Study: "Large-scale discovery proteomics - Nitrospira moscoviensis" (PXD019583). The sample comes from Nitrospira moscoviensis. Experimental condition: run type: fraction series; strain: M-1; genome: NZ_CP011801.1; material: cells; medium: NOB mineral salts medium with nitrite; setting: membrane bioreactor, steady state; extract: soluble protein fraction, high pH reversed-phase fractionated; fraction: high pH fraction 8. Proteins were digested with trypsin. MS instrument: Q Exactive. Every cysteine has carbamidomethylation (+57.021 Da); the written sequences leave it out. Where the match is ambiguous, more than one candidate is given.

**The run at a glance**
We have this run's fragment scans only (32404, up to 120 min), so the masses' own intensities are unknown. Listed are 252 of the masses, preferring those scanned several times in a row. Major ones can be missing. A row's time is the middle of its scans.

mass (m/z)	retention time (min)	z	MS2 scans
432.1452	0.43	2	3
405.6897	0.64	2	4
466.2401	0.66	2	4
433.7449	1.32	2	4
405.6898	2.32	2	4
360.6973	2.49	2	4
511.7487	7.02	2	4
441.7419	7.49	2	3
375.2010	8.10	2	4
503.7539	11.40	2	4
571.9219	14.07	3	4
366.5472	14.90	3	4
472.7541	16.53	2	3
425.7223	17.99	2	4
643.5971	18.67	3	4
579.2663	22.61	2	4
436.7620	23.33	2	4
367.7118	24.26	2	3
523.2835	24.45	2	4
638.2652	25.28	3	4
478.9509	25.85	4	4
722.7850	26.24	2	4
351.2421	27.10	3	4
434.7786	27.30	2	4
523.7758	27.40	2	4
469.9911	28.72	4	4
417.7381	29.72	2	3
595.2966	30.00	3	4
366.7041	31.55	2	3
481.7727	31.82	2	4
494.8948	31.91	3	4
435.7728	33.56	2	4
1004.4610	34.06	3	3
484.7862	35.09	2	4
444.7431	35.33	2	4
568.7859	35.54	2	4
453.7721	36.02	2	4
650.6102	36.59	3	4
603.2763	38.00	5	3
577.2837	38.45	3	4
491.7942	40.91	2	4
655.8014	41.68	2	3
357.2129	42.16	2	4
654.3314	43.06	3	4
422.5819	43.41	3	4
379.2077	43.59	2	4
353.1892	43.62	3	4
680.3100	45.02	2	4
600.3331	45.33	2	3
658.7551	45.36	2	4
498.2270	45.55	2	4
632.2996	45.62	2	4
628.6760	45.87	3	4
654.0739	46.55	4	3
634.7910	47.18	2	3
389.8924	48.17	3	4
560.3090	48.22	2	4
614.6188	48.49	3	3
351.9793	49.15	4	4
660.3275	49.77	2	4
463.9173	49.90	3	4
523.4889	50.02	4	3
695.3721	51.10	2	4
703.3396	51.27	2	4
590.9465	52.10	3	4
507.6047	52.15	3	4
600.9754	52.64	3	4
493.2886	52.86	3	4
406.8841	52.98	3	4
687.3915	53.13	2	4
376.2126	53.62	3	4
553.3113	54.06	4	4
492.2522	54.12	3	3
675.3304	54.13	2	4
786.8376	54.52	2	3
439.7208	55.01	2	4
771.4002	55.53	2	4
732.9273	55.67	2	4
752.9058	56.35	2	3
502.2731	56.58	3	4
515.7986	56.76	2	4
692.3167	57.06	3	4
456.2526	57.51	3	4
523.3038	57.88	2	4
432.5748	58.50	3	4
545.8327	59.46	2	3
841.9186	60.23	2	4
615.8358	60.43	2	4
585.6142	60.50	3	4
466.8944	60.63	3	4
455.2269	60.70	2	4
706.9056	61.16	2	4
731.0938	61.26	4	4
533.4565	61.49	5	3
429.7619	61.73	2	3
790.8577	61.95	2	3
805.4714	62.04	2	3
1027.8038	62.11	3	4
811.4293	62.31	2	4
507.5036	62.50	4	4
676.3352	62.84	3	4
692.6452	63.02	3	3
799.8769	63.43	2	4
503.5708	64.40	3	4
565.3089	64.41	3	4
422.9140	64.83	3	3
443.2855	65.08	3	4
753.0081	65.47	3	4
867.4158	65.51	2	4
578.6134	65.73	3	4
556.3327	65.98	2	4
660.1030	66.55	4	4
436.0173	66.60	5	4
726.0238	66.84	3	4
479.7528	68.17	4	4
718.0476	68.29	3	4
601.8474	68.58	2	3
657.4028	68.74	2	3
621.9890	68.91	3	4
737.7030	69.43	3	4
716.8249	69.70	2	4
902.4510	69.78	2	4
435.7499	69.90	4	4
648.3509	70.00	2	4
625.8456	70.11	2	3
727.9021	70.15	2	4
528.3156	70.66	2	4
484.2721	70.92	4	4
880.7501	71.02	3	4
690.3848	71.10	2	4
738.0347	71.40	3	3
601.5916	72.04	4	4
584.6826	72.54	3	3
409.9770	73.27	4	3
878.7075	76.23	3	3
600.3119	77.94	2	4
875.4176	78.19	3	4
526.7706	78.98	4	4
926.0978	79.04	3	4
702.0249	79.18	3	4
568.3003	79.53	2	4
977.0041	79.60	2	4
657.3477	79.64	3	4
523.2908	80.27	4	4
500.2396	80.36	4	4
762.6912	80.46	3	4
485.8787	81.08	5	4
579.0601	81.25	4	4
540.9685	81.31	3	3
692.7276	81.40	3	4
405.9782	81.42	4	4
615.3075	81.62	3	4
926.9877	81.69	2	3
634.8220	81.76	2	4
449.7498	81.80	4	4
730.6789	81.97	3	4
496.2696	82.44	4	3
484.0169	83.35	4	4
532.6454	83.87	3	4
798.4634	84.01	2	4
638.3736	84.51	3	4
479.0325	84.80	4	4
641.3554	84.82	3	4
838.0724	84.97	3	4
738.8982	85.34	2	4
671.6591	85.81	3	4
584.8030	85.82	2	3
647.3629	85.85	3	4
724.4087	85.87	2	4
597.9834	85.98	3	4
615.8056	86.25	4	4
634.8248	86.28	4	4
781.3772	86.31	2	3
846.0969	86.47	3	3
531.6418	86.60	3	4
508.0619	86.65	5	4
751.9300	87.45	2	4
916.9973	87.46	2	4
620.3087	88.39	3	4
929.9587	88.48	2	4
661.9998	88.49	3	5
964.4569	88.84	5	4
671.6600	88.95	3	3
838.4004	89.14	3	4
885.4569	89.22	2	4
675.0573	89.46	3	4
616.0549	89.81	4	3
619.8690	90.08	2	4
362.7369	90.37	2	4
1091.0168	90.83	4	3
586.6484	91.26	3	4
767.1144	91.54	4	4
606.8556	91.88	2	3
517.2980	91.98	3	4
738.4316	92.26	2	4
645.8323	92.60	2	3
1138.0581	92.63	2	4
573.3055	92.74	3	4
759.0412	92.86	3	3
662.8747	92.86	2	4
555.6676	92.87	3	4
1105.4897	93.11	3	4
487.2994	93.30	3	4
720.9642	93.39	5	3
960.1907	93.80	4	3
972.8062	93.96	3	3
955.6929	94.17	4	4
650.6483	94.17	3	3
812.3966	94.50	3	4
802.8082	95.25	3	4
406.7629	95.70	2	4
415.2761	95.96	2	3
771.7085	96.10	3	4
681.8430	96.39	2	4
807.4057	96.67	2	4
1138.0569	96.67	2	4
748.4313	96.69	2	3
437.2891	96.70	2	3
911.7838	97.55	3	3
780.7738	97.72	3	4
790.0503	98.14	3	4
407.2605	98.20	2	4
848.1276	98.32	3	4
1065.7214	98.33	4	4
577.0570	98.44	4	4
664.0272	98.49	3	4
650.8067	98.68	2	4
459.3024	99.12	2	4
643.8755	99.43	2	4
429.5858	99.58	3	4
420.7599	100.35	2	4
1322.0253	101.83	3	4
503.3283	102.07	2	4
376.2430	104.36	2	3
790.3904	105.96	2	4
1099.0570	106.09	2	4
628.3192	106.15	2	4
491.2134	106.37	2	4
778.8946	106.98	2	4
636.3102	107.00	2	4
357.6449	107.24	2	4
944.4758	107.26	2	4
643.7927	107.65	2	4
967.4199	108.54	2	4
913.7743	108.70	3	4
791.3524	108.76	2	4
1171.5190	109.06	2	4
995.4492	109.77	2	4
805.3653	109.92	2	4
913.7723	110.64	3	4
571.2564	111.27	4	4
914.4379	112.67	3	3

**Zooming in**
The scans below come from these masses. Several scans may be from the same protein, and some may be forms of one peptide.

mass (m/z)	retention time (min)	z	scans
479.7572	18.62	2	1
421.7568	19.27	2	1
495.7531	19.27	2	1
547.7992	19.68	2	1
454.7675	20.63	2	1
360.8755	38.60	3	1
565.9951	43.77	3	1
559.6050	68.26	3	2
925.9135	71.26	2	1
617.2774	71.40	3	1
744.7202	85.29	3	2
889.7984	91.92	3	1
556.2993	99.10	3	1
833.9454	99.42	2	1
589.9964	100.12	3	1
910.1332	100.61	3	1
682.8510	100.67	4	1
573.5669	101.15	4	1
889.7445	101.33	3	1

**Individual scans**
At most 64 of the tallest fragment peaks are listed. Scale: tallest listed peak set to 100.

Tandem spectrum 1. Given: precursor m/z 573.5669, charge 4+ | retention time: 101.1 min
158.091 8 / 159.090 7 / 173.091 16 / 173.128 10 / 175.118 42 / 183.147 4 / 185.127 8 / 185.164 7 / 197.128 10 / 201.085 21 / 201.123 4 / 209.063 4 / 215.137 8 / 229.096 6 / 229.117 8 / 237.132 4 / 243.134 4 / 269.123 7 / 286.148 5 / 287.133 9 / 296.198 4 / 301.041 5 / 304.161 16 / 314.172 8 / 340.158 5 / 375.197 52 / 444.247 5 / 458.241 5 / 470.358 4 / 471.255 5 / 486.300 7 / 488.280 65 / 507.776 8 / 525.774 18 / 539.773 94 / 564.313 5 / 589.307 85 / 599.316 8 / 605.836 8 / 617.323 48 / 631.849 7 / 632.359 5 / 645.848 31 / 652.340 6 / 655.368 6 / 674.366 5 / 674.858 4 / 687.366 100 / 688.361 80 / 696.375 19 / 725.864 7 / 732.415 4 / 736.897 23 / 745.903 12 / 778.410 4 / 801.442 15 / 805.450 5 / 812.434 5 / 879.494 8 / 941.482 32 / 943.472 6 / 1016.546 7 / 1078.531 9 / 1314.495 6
Best hit: YPRPAGGLEHVITVLAELAER 0.99
Peak identities: 175.118 y1 | 304.161 y2 | 375.197 y3 | 488.280 y4 | 617.323 y5 | 688.361 y6 | 801.442 y7 | 812.434 b8 | 941.482 b9 | 1078.531 b10 | 539.773 b10^2 | 589.307 b11^2 | 645.848 b12^2 | 696.375 b13^2 | 745.903 b14^2 | 158.091 y1-NH3 | 286.148 y2-H2O | 287.133 y2-NH3 | 599.316 y5-H2O | 687.366 b13-H2O^2 | 736.897 b14-H2O^2 | 173.091 int AE-CO | 173.128 int TV-CO | 185.127 int LA | 197.128 int IT-H2O | 201.085 int AE | 201.123 int TV | 215.137 int IT | 237.132 int HV | 243.134 int LE | 314.172 int LAE

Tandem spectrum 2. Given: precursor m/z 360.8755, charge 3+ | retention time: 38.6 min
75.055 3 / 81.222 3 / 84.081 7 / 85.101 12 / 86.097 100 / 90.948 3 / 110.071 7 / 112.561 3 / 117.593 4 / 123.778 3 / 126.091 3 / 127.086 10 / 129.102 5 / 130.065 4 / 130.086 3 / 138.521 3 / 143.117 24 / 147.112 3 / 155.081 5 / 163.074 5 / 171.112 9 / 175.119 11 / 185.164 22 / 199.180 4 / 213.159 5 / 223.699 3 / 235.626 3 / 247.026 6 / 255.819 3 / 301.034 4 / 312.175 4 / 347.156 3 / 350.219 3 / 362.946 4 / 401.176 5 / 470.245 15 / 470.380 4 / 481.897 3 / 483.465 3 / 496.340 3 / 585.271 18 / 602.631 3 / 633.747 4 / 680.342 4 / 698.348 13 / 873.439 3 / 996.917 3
Best hit: VLGLLDGTHR 0.99
Peak identities: 175.119 y1 | 312.175 y2 | 470.245 y4 | 235.626 y4^2 | 585.271 y5 | 698.348 y6 | 213.159 b2 | 496.340 b5 | 680.342 y6-H2O | 185.164 a2 | 143.117 int LG-CO | 171.112 int LG | 86.097 imm. L/I | 110.071 imm. H

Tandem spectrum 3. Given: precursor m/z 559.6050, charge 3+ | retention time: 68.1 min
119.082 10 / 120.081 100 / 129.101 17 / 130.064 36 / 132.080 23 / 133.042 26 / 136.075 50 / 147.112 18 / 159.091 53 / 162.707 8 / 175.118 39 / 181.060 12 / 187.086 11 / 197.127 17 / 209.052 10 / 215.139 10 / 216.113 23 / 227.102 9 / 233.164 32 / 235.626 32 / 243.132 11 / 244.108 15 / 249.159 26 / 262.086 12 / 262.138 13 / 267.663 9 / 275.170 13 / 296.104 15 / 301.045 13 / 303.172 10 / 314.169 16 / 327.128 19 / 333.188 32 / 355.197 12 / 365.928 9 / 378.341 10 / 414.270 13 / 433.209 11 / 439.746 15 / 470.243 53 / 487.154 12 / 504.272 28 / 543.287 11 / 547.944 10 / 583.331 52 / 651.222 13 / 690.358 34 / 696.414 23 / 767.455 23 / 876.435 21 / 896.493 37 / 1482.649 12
Best hit: QDTCYIEAIIHASR 0.99
Peak identities: 175.118 y1 | 333.188 y3 | 470.243 y4 | 235.626 y4^2 | 583.331 y5 | 696.414 y6 | 767.455 y7 | 896.493 y8 | 439.746 y8-H2O^2 | 327.128 b3-H2O | 314.169 int IEA | 133.042 imm. C(cam) | 136.075 imm. Y

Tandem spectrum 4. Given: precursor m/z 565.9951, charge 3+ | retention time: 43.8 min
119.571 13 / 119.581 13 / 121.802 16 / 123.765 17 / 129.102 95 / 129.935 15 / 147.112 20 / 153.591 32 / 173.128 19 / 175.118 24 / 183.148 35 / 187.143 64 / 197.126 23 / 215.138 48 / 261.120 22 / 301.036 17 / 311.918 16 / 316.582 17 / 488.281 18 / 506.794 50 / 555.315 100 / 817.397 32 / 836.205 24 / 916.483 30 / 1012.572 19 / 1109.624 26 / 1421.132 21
Best hit: KVYPVPPAIDKEIAR 0.90
Peak identities: 175.118 y1 | 1012.572 y9 | 506.794 y9^2 | 1109.624 y10 | 555.315 y10^2 | 488.281 b4

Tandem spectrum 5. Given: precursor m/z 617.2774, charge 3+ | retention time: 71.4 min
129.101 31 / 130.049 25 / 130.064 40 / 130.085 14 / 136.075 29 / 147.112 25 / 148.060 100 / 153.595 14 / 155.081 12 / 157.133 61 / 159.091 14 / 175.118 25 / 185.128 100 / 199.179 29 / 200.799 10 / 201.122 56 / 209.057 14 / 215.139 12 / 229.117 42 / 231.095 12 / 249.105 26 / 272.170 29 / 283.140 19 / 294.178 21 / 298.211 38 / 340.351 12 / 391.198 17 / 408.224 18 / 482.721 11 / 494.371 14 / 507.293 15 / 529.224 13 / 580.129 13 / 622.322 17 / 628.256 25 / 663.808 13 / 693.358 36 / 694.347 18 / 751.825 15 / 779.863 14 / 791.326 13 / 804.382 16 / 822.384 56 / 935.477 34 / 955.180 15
Best hit: DLMMHYKPGQWDVTE 0.90
Peak identities: 148.060 y1 | 249.105 y2 | 229.117 b2 | 628.256 b5 | 791.326 b6 | 751.825 b12^2 | 130.049 y1-H2O | 231.095 y2-H2O | 201.122 a2 | 283.140 int PGQ | 136.075 imm. Y | 159.091 imm. W

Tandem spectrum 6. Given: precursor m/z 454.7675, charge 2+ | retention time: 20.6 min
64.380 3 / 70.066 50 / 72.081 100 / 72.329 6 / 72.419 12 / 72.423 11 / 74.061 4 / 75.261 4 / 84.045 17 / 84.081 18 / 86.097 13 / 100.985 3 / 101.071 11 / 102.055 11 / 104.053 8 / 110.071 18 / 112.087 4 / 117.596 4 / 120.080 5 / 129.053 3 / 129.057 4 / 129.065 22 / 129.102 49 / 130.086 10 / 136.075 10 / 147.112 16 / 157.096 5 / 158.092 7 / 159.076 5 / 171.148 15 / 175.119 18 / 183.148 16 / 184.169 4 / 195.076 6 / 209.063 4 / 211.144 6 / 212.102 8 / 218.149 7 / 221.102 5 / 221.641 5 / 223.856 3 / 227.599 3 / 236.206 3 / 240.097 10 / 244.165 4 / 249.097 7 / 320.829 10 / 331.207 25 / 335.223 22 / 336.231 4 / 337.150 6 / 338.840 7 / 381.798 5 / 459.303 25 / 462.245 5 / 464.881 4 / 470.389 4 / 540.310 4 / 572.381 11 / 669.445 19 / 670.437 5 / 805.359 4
Best hit: (pyro)-QQPLKGVR 0.99
Peak identities: 175.119 y1 | 331.207 y3 | 459.303 y4 | 572.381 y5 | 669.445 y6 | 335.223 y6^2 | 240.097 b2 | 337.150 b3 | 158.092 y1-NH3 | 221.641 y4-NH3^2 | 84.045 a1 | 212.102 a2 | 129.102 int GV-CO | 157.096 int GV | 183.148 int PL-CO | 211.144 int PL | 70.066 imm. P | 72.081 imm. V | 84.081 imm. K-NH3 | 86.097 imm. L/I | 101.071 imm. Q | 112.087 imm. R-NH3

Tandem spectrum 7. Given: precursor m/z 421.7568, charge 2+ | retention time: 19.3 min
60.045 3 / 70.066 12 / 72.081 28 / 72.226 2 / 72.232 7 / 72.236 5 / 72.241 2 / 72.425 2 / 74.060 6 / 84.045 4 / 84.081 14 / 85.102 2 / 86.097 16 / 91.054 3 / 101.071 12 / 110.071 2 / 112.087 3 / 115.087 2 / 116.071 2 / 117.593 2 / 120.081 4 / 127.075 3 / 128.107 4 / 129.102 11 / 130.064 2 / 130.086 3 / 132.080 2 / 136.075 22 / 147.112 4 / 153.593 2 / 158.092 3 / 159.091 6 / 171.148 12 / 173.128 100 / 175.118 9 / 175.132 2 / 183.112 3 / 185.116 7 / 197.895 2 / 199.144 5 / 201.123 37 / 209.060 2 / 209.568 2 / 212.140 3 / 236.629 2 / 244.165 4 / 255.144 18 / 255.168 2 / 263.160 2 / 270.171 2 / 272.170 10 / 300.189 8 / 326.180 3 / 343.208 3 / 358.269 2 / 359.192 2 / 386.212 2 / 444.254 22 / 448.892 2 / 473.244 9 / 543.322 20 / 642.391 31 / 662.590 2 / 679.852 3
Best hit: TVVVTAPR 0.99
Peak identities: 175.118 y1 | 272.170 y2 | 343.208 y3 | 444.254 y4 | 543.322 y5 | 642.391 y6 | 201.123 b2 | 300.189 b3 | 158.092 y1-NH3 | 255.144 y2-NH3 | 326.180 y3-NH3 | 263.160 y5-H2O^2 | 183.112 b2-H2O | 74.060 a1 | 173.128 a2 | 171.148 int VV-CO | 199.144 int VV | 70.066 imm. P | 72.081 imm. V | 112.087 imm. R-NH3

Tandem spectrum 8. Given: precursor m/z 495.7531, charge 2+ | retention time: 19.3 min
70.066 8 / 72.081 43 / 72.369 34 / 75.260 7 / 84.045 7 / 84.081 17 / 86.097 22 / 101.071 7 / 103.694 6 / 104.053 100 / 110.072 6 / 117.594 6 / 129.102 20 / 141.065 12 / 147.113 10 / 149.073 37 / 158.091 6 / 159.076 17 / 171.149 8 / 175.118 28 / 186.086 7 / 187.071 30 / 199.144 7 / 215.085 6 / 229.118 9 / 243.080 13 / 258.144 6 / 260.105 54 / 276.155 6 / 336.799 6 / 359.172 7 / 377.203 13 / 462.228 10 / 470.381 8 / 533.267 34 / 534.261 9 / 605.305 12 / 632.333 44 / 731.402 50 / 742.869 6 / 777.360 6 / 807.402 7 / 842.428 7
Best hit: MQVVATGER 0.99
Peak identities: 175.118 y1 | 462.228 y4 | 533.267 y5 | 632.333 y6 | 731.402 y7 | 260.105 b2 | 359.172 b3 | 158.091 y1-NH3 | 842.428 y8-NH3 | 243.080 b2-NH3 | 141.065 int TG-H2O | 159.076 int TG | 171.149 int VV-CO | 187.071 int GE | 199.144 int VV | 72.081 imm. V | 84.045 imm. E-H2O | 101.071 imm. Q | 104.053 imm. M

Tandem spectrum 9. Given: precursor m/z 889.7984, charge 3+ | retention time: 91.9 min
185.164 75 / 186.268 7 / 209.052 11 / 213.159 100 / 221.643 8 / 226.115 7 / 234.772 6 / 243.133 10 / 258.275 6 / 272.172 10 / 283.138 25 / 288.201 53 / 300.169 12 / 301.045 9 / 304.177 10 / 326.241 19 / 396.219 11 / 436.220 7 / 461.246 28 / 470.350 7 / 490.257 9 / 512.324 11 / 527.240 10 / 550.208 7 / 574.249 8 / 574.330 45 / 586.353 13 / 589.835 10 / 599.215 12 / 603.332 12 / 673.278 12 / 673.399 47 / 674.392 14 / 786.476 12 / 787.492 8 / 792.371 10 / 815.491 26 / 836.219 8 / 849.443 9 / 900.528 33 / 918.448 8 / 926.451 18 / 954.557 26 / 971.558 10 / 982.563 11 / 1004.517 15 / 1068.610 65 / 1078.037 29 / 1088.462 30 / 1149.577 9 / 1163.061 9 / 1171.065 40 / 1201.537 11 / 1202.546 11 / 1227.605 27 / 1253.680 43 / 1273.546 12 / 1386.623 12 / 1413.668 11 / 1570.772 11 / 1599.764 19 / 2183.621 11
Best hit: VLIWFRPPECN(deam)GQPANLVLGQTR via the M+1 peak 0.90
Peak identities: 461.246 y4 | 574.330 y5 | 673.399 y6 | 786.476 y7 | 900.528 y8 | 971.558 y9 | 1068.610 y10 | 1253.680 y12 | 926.451 y17^2 | 1004.517 y18^2 | 1078.037 y19^2 | 1171.065 y20^2 | 1227.605 y21^2 | 213.159 b2 | 326.241 b3 | 512.324 b4 | 815.491 b6 | 589.835 y11-H2O^2 | 185.164 a2 | 787.492 a6 | 272.172 int IW-CO | 283.138 int GQP | 300.169 int IW | 304.177 int FR | 490.257 int WFR

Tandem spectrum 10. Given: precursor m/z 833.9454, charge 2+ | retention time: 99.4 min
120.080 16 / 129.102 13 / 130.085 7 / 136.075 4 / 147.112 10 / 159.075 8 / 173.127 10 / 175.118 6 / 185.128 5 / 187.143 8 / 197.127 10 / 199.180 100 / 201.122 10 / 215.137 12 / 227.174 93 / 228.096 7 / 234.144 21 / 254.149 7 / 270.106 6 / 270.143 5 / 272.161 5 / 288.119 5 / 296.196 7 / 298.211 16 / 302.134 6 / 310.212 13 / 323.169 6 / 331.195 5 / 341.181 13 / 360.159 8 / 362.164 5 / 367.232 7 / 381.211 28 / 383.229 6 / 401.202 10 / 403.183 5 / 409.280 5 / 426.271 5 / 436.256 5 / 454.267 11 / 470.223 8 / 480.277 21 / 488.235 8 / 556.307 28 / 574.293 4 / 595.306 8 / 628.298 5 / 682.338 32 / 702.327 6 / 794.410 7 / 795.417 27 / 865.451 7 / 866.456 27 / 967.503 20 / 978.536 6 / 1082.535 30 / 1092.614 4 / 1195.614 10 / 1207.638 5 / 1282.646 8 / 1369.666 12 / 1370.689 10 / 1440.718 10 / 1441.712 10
Best hit: LLASSIDTAISDVFSK 0.99
Peak identities: 147.112 y1 | 234.144 y2 | 381.211 y3 | 480.277 y4 | 595.306 y5 | 682.338 y6 | 795.417 y7 | 866.456 y8 | 967.503 y9 | 1082.535 y10 | 1195.614 y11 | 1282.646 y12 | 1369.666 y13 | 1440.718 y14 | 227.174 b2 | 298.211 b3 | 129.102 y1-H2O | 130.085 y1-NH3 | 367.232 b4-H2O | 454.267 b5-H2O | 199.180 a2 | 159.075 int AS | 173.127 int SI-CO | 185.128 int LA | 201.122 int SI | 254.149 int LAS-H2O | 270.106 int DTA-H2O | 272.161 int LAS | 288.119 int DTA | 302.134 int SDV | 401.202 int IDTA | 403.183 int SSID | 120.080 imm. F | 1441.712 y14 13C

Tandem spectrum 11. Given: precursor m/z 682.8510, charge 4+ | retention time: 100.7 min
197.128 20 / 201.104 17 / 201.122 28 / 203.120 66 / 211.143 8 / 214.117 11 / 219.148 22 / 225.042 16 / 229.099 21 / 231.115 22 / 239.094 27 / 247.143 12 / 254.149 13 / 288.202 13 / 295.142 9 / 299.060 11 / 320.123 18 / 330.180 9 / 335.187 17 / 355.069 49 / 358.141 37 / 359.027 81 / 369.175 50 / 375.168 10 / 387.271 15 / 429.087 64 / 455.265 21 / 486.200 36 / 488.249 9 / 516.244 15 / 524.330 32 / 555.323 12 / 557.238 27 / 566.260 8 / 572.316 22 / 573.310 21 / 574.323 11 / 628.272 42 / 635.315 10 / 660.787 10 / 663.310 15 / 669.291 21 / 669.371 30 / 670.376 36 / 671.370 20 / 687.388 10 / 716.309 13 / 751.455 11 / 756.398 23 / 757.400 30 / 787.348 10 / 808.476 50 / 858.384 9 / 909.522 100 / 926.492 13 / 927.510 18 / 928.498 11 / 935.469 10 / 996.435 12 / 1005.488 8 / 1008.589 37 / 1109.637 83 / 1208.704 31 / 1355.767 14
Best hit: VMPMEQAAPVGDFFVTVTGNIHVIR 0.99
Peak identities: 288.202 y2 | 387.271 y3 | 524.330 y4 | 751.455 y6 | 808.476 y7 | 909.522 y8 | 455.265 y8^2 | 1008.589 y9 | 1109.637 y10 | 555.323 y10^2 | 1208.704 y11 | 1355.767 y12 | 757.400 y21^3 | 231.115 b2 | 716.309 b6 | 787.348 b7 | 858.384 b8 | 203.120 a2 | 254.149 int PVG | 320.123 int GDF | 358.141 int PME | 369.175 int PVGD | 486.200 int PMEQ | 516.244 int PVGDF | 557.238 int PMEQA | 628.272 int PMEQAA | 663.310 int PVGDFF

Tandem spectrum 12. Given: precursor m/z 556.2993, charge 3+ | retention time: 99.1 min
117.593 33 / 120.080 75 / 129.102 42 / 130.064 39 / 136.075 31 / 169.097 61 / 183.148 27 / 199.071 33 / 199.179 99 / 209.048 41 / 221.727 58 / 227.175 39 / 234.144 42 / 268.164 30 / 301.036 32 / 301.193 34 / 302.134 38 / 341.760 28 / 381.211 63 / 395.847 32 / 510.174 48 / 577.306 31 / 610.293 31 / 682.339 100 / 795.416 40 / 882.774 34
The same neutral mass as scan 10, at another charge and at about the same time. The peaks in common include scan 10's b2, y2, y3, y6 and y7.
Best hit: LLASSIDTAISDVFSK 0.90
Peak identities: 234.144 y2 | 381.211 y3 | 682.339 y6 | 795.416 y7 | 227.175 b2 | 129.102 y1-H2O | 199.179 a2 | 302.134 int SDV | 120.080 imm. F

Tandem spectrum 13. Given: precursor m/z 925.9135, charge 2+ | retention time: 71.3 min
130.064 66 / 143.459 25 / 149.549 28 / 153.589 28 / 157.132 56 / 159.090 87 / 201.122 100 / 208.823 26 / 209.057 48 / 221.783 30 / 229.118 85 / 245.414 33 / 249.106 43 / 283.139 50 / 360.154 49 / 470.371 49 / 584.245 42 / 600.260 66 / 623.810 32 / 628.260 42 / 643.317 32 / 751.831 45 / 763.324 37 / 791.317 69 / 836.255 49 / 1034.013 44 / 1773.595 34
Best hit: DLMMHYKPGQWDVTE via the M+1 peak 0.90
Peak identities: 249.106 y2 | 229.118 b2 | 360.154 b3 | 628.260 b5 | 791.317 b6 | 751.831 b12^2 | 201.122 a2 | 600.260 a5 | 763.324 a6 | 283.139 int PGQ | 584.245 int PGQWD | 159.090 imm. W

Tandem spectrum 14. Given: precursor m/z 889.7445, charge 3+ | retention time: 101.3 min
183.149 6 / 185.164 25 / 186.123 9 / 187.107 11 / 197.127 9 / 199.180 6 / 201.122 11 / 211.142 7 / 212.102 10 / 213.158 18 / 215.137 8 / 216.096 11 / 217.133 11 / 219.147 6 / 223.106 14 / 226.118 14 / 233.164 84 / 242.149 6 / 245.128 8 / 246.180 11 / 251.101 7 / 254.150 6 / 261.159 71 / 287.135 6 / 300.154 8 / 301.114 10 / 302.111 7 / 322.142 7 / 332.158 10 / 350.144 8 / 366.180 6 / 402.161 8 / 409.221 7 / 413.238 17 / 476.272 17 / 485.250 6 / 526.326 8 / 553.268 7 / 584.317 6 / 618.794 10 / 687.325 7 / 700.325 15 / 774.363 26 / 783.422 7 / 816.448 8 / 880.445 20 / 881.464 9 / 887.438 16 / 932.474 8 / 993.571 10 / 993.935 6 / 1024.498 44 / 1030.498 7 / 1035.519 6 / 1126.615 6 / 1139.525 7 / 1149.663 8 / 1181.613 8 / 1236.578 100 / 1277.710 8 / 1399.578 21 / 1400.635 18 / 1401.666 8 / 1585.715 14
Best hit: LFVSYATGGADWYPDHLSFMFSR 0.99
Peak identities: 409.221 y3 | 687.325 y5 | 774.363 y6 | 887.438 y7 | 1024.498 y8 | 1139.525 y9 | 1236.578 y10 | 618.794 y10^2 | 700.325 y11^2 | 1585.715 y12 | 993.935 y17^2 | 261.159 b2 | 233.164 a2 | 187.107 int VS | 201.122 int LS | 216.096 int TGG | 223.106 int SY-CO | 251.101 int SY | 287.135 int ATGG | 301.114 int GGAD | 302.111 int DW | 350.144 int PDH | 485.250 int HLSF

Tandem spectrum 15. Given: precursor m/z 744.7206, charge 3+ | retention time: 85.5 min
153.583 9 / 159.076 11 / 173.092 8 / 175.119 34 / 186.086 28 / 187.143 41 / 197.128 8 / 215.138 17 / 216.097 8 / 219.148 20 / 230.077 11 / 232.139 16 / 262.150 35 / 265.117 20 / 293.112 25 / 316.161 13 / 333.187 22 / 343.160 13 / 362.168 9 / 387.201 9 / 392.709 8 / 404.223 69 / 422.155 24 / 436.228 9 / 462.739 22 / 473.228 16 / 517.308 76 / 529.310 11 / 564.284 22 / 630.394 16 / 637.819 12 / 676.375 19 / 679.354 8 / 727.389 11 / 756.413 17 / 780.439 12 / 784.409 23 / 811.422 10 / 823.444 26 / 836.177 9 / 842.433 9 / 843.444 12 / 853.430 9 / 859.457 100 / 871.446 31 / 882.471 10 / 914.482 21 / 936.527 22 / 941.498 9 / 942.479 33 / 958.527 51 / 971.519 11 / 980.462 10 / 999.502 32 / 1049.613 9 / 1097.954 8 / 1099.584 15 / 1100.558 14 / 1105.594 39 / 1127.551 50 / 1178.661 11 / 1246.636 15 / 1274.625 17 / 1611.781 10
Best hit: MNARPTISAGQFVDNLLATGR 0.99
Peak identities: 175.119 y1 | 232.139 y2 | 333.187 y3 | 404.223 y4 | 517.308 y5 | 630.394 y6 | 859.457 y8 | 958.527 y9 | 1105.594 y10 | 473.228 b4 | 784.409 b7 | 392.709 b7^2 | 871.446 b8 | 436.228 b8^2 | 942.479 b9 | 999.502 b10 | 1127.551 b11 | 564.284 b11^2 | 1274.625 b12 | 637.819 b12^2 | 316.161 y3-NH3 | 387.201 y4-NH3 | 842.433 y8-NH3 | 941.498 y9-NH3 | 853.430 b8-H2O | 462.739 b9-H2O^2 | 756.413 a7 | 843.444 a8 | 914.482 a9 | 1246.636 a12 | 159.076 int SA | 173.092 int AT | 186.086 int NA | 187.143 int TI-CO | 197.128 int TI-H2O | 215.138 int TI | 216.097 int SAG | 230.077 int DN | 343.160 int DNL | 362.168 int FVD

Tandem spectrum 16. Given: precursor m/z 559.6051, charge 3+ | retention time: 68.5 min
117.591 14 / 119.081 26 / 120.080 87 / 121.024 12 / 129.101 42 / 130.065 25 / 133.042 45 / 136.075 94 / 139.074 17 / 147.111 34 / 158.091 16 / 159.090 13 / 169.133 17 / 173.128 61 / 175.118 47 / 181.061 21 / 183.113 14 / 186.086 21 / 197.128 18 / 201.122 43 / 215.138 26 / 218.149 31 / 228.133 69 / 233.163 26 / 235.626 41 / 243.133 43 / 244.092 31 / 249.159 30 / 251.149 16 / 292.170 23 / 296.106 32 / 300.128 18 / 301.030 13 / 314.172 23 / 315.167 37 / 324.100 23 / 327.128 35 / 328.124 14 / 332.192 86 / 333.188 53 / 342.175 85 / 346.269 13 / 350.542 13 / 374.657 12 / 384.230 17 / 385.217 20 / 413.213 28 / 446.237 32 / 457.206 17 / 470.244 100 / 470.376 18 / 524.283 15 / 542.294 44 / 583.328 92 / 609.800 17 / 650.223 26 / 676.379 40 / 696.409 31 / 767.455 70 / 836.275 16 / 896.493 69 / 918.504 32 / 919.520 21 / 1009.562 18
Same precursor as scan 3 and at about the same time. Shared peaks include that scan's y1, y3, y4, y4^2, y5, y6, y7 and y8.
Best hit: QDTCYIEAIIHASR 0.99
Peak identities: 175.118 y1 | 333.188 y3 | 470.244 y4 | 235.626 y4^2 | 583.328 y5 | 292.170 y5^2 | 696.409 y6 | 767.455 y7 | 384.230 y7^2 | 896.493 y8 | 1009.562 y9 | 244.092 b2 | 158.091 y1-NH3 | 327.128 b3-H2O | 650.223 b5-H2O | 314.172 int IEA | 133.042 imm. C(cam) | 136.075 imm. Y

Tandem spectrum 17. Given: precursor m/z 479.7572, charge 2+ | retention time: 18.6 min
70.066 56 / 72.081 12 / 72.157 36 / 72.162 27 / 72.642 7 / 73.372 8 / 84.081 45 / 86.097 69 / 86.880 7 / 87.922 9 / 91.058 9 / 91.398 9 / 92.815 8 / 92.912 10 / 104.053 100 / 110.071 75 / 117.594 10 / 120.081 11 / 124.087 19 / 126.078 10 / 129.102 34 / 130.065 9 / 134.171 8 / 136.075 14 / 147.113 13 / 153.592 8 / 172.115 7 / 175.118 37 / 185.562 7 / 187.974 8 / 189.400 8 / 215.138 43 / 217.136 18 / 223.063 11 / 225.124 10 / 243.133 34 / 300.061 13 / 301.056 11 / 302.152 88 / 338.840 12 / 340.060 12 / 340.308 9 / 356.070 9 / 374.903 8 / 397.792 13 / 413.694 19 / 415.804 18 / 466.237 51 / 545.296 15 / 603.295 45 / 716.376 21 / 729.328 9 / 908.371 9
Best hit: ELIHGAYR 0.99
Peak identities: 175.118 y1 | 466.237 y4 | 603.295 y5 | 302.152 y5^2 | 716.376 y6 | 243.133 b2 | 225.124 b2-H2O | 215.138 a2 | 86.097 imm. L/I | 110.071 imm. H | 136.075 imm. Y

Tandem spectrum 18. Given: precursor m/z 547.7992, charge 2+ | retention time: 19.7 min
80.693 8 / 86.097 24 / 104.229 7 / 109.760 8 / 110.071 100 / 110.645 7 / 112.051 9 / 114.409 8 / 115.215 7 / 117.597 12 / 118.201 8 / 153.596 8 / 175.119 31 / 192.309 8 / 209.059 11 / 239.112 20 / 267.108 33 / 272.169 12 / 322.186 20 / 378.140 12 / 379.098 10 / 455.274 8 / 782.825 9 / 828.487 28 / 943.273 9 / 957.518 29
Best hit: HEEILVAQR 0.90
Peak identities: 175.119 y1 | 828.487 y7 | 957.518 y8 | 267.108 b2 | 455.274 y4-H2O | 378.140 b3-H2O | 239.112 a2 | 86.097 imm. L/I | 110.071 imm. H

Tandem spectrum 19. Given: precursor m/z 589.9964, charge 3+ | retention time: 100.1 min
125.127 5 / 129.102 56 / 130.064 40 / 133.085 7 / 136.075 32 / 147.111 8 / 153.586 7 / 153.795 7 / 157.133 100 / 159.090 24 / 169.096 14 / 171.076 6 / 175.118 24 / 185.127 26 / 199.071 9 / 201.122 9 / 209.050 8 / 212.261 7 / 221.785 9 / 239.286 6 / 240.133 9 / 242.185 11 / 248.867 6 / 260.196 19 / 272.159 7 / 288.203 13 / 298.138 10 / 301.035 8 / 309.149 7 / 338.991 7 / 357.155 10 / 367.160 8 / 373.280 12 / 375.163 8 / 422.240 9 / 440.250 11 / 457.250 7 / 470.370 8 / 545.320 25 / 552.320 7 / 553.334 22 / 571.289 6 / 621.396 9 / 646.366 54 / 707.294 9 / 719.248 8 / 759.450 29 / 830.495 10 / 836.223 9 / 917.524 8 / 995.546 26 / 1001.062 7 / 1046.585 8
Best hit: unidentified

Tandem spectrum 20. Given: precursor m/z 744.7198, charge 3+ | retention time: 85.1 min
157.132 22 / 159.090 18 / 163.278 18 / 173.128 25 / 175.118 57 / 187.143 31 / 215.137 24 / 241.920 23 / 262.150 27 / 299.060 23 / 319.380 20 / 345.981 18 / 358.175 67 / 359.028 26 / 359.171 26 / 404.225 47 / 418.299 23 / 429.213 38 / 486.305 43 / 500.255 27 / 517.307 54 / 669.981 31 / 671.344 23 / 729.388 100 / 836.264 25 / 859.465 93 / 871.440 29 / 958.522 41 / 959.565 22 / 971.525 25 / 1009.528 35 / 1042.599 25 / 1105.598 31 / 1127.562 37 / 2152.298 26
The same precursor as scan 15 and at about the same time. Recurring here: scan 15's b8, b11, y1, y4, y5, y8, y9 and y10.
Best hit: MNARPTISAGQFVDNLLATGR 0.90
Peak identities: 175.118 y1 | 404.225 y4 | 517.307 y5 | 859.465 y8 | 958.522 y9 | 1105.598 y10 | 871.440 b8 | 500.255 b10^2 | 1127.562 b11

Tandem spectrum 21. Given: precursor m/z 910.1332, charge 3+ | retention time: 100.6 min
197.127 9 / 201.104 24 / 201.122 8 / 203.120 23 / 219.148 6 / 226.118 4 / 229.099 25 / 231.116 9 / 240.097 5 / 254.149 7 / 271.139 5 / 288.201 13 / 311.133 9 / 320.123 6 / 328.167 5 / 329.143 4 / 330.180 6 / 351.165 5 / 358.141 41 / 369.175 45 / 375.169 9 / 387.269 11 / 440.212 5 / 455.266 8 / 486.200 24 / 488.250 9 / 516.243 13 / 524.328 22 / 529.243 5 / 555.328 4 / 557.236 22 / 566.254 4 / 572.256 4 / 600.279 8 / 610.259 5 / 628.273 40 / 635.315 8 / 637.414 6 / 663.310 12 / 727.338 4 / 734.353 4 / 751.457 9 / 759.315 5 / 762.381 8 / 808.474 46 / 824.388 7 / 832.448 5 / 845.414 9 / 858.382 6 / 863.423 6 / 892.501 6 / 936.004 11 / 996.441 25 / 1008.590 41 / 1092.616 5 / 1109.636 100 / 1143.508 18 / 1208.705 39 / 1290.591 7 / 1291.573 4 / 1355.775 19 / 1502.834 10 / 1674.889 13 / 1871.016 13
The same neutral mass as scan 11, in a different charge state and at about the same time. Shared peaks include scan 11's y6, y7, y8^2, y9, y10, y10^2, y11 and y12.
Best hit: VMPMEQAAPVGDFFVTVTGNIHVIR 0.99
Peak identities: 288.201 y2 | 387.269 y3 | 524.328 y4 | 637.414 y5 | 751.457 y6 | 808.474 y7 | 455.266 y8^2 | 1008.590 y9 | 1109.636 y10 | 555.328 y10^2 | 1208.705 y11 | 1355.775 y12 | 1502.834 y13 | 1674.889 y15 | 1871.016 y17 | 936.004 y17^2 | 231.116 b2 | 328.167 b3 | 858.382 b8 | 892.501 y8-NH3 | 1092.616 y10-NH3 | 203.120 a2 | 197.127 int PV | 201.104 int MP-CO | 201.122 int VT | 229.099 int MP | 254.149 int PVG | 271.139 int QAA | 311.133 int EQA-H2O | 320.123 int GDF | 329.143 int EQA | 358.141 int PME | 369.175 int PVGD | 486.200 int PMEQ | 516.243 int PVGDF | 557.236 int PMEQA | 628.273 int PMEQAA | 663.310 int PVGDFF

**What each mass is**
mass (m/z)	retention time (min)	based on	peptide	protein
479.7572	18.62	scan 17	ELIHGAYR	Plasmid stabilization system (A0A0K2G9X1)
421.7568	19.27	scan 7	TVVVTAPR	Metallo-beta-lactamase domain-containing protein (A0A0K2GIW5)
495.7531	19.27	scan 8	MQVVATGER	Metallo-beta-lactamase domain-containing protein (A0A0K2GIW5)
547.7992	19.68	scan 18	HEEILVAQR	Uncharacterized protein (A0A0K2GFZ0)
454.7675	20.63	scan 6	(pyro)-QQPLKGVR	ahcY
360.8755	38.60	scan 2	VLGLLDGTHR	Metallo-beta-lactamase domain-containing protein (A0A0K2GIW5)
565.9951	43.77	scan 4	KVYPVPPAIDKEIAR	ahcY
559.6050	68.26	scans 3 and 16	QDTCYIEAIIHASR	Plasmid stabilization system (A0A0K2G9X1)
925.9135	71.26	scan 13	DLMMHYKPGQWDVTE via the M+1 peak	Plasmid stabilization system (A0A0K2G9X1)
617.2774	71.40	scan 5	DLMMHYKPGQWDVTE	Plasmid stabilization system (A0A0K2G9X1)
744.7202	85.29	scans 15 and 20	MNARPTISAGQFVDNLLATGR	Uncharacterized protein (A0A0K2GFZ0)
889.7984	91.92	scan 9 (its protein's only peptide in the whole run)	VLIWFRPPECN(deam)GQPANLVLGQTR via the M+1 peak	NHL repeat protein (A0A088NNR6) (rests on one peptide)
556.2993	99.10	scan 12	LLASSIDTAISDVFSK	Metallo-beta-lactamase domain-containing protein (A0A0K2GIW5)
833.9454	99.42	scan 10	LLASSIDTAISDVFSK	Metallo-beta-lactamase domain-containing protein (A0A0K2GIW5)
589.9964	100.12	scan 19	unknown	-
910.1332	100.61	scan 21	VMPMEQAAPVGDFFVTVTGNIHVIR	ahcY
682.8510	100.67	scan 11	VMPMEQAAPVGDFFVTVTGNIHVIR	ahcY
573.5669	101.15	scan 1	YPRPAGGLEHVITVLAELAER	Uncharacterized protein (A0A0K2GFZ0)
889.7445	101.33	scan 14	LFVSYATGGADWYPDHLSFMFSR	Metallo-beta-lactamase domain-containing protein (A0A0K2GIW5)

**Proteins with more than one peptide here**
- Scans 1, 15, 18 and 20: 3 peptides of Uncharacterized protein (NITMOv2_3123, A0A0K2GFZ0). These scans cover residues 1-21, 169-189 and 202-210 of its 268 residues.
- Scans 2, 7, 8, 10, 12 and 14: 5 peptides of Metallo-beta-lactamase domain-containing protein (NITMOv2_4524, A0A0K2GIW5). These scans cover residues 52-67, 154-163, 169-176, 442-464 and 511-519 of its 542 residues.
- Scans 3, 5, 13, 16 and 17: 3 peptides of Plasmid stabilization system (NITMOv2_1312, A0A0K2G9X1). These scans cover residues 63-70 and 77-105 of its 105 residues.
- Scans 4, 6, 11 and 21: 3 peptides of Adenosylhomocysteinase (ahcY, A0A0K2G8F8). These scans cover residues 38-45, 253-277 and 376-390 of its 418 residues.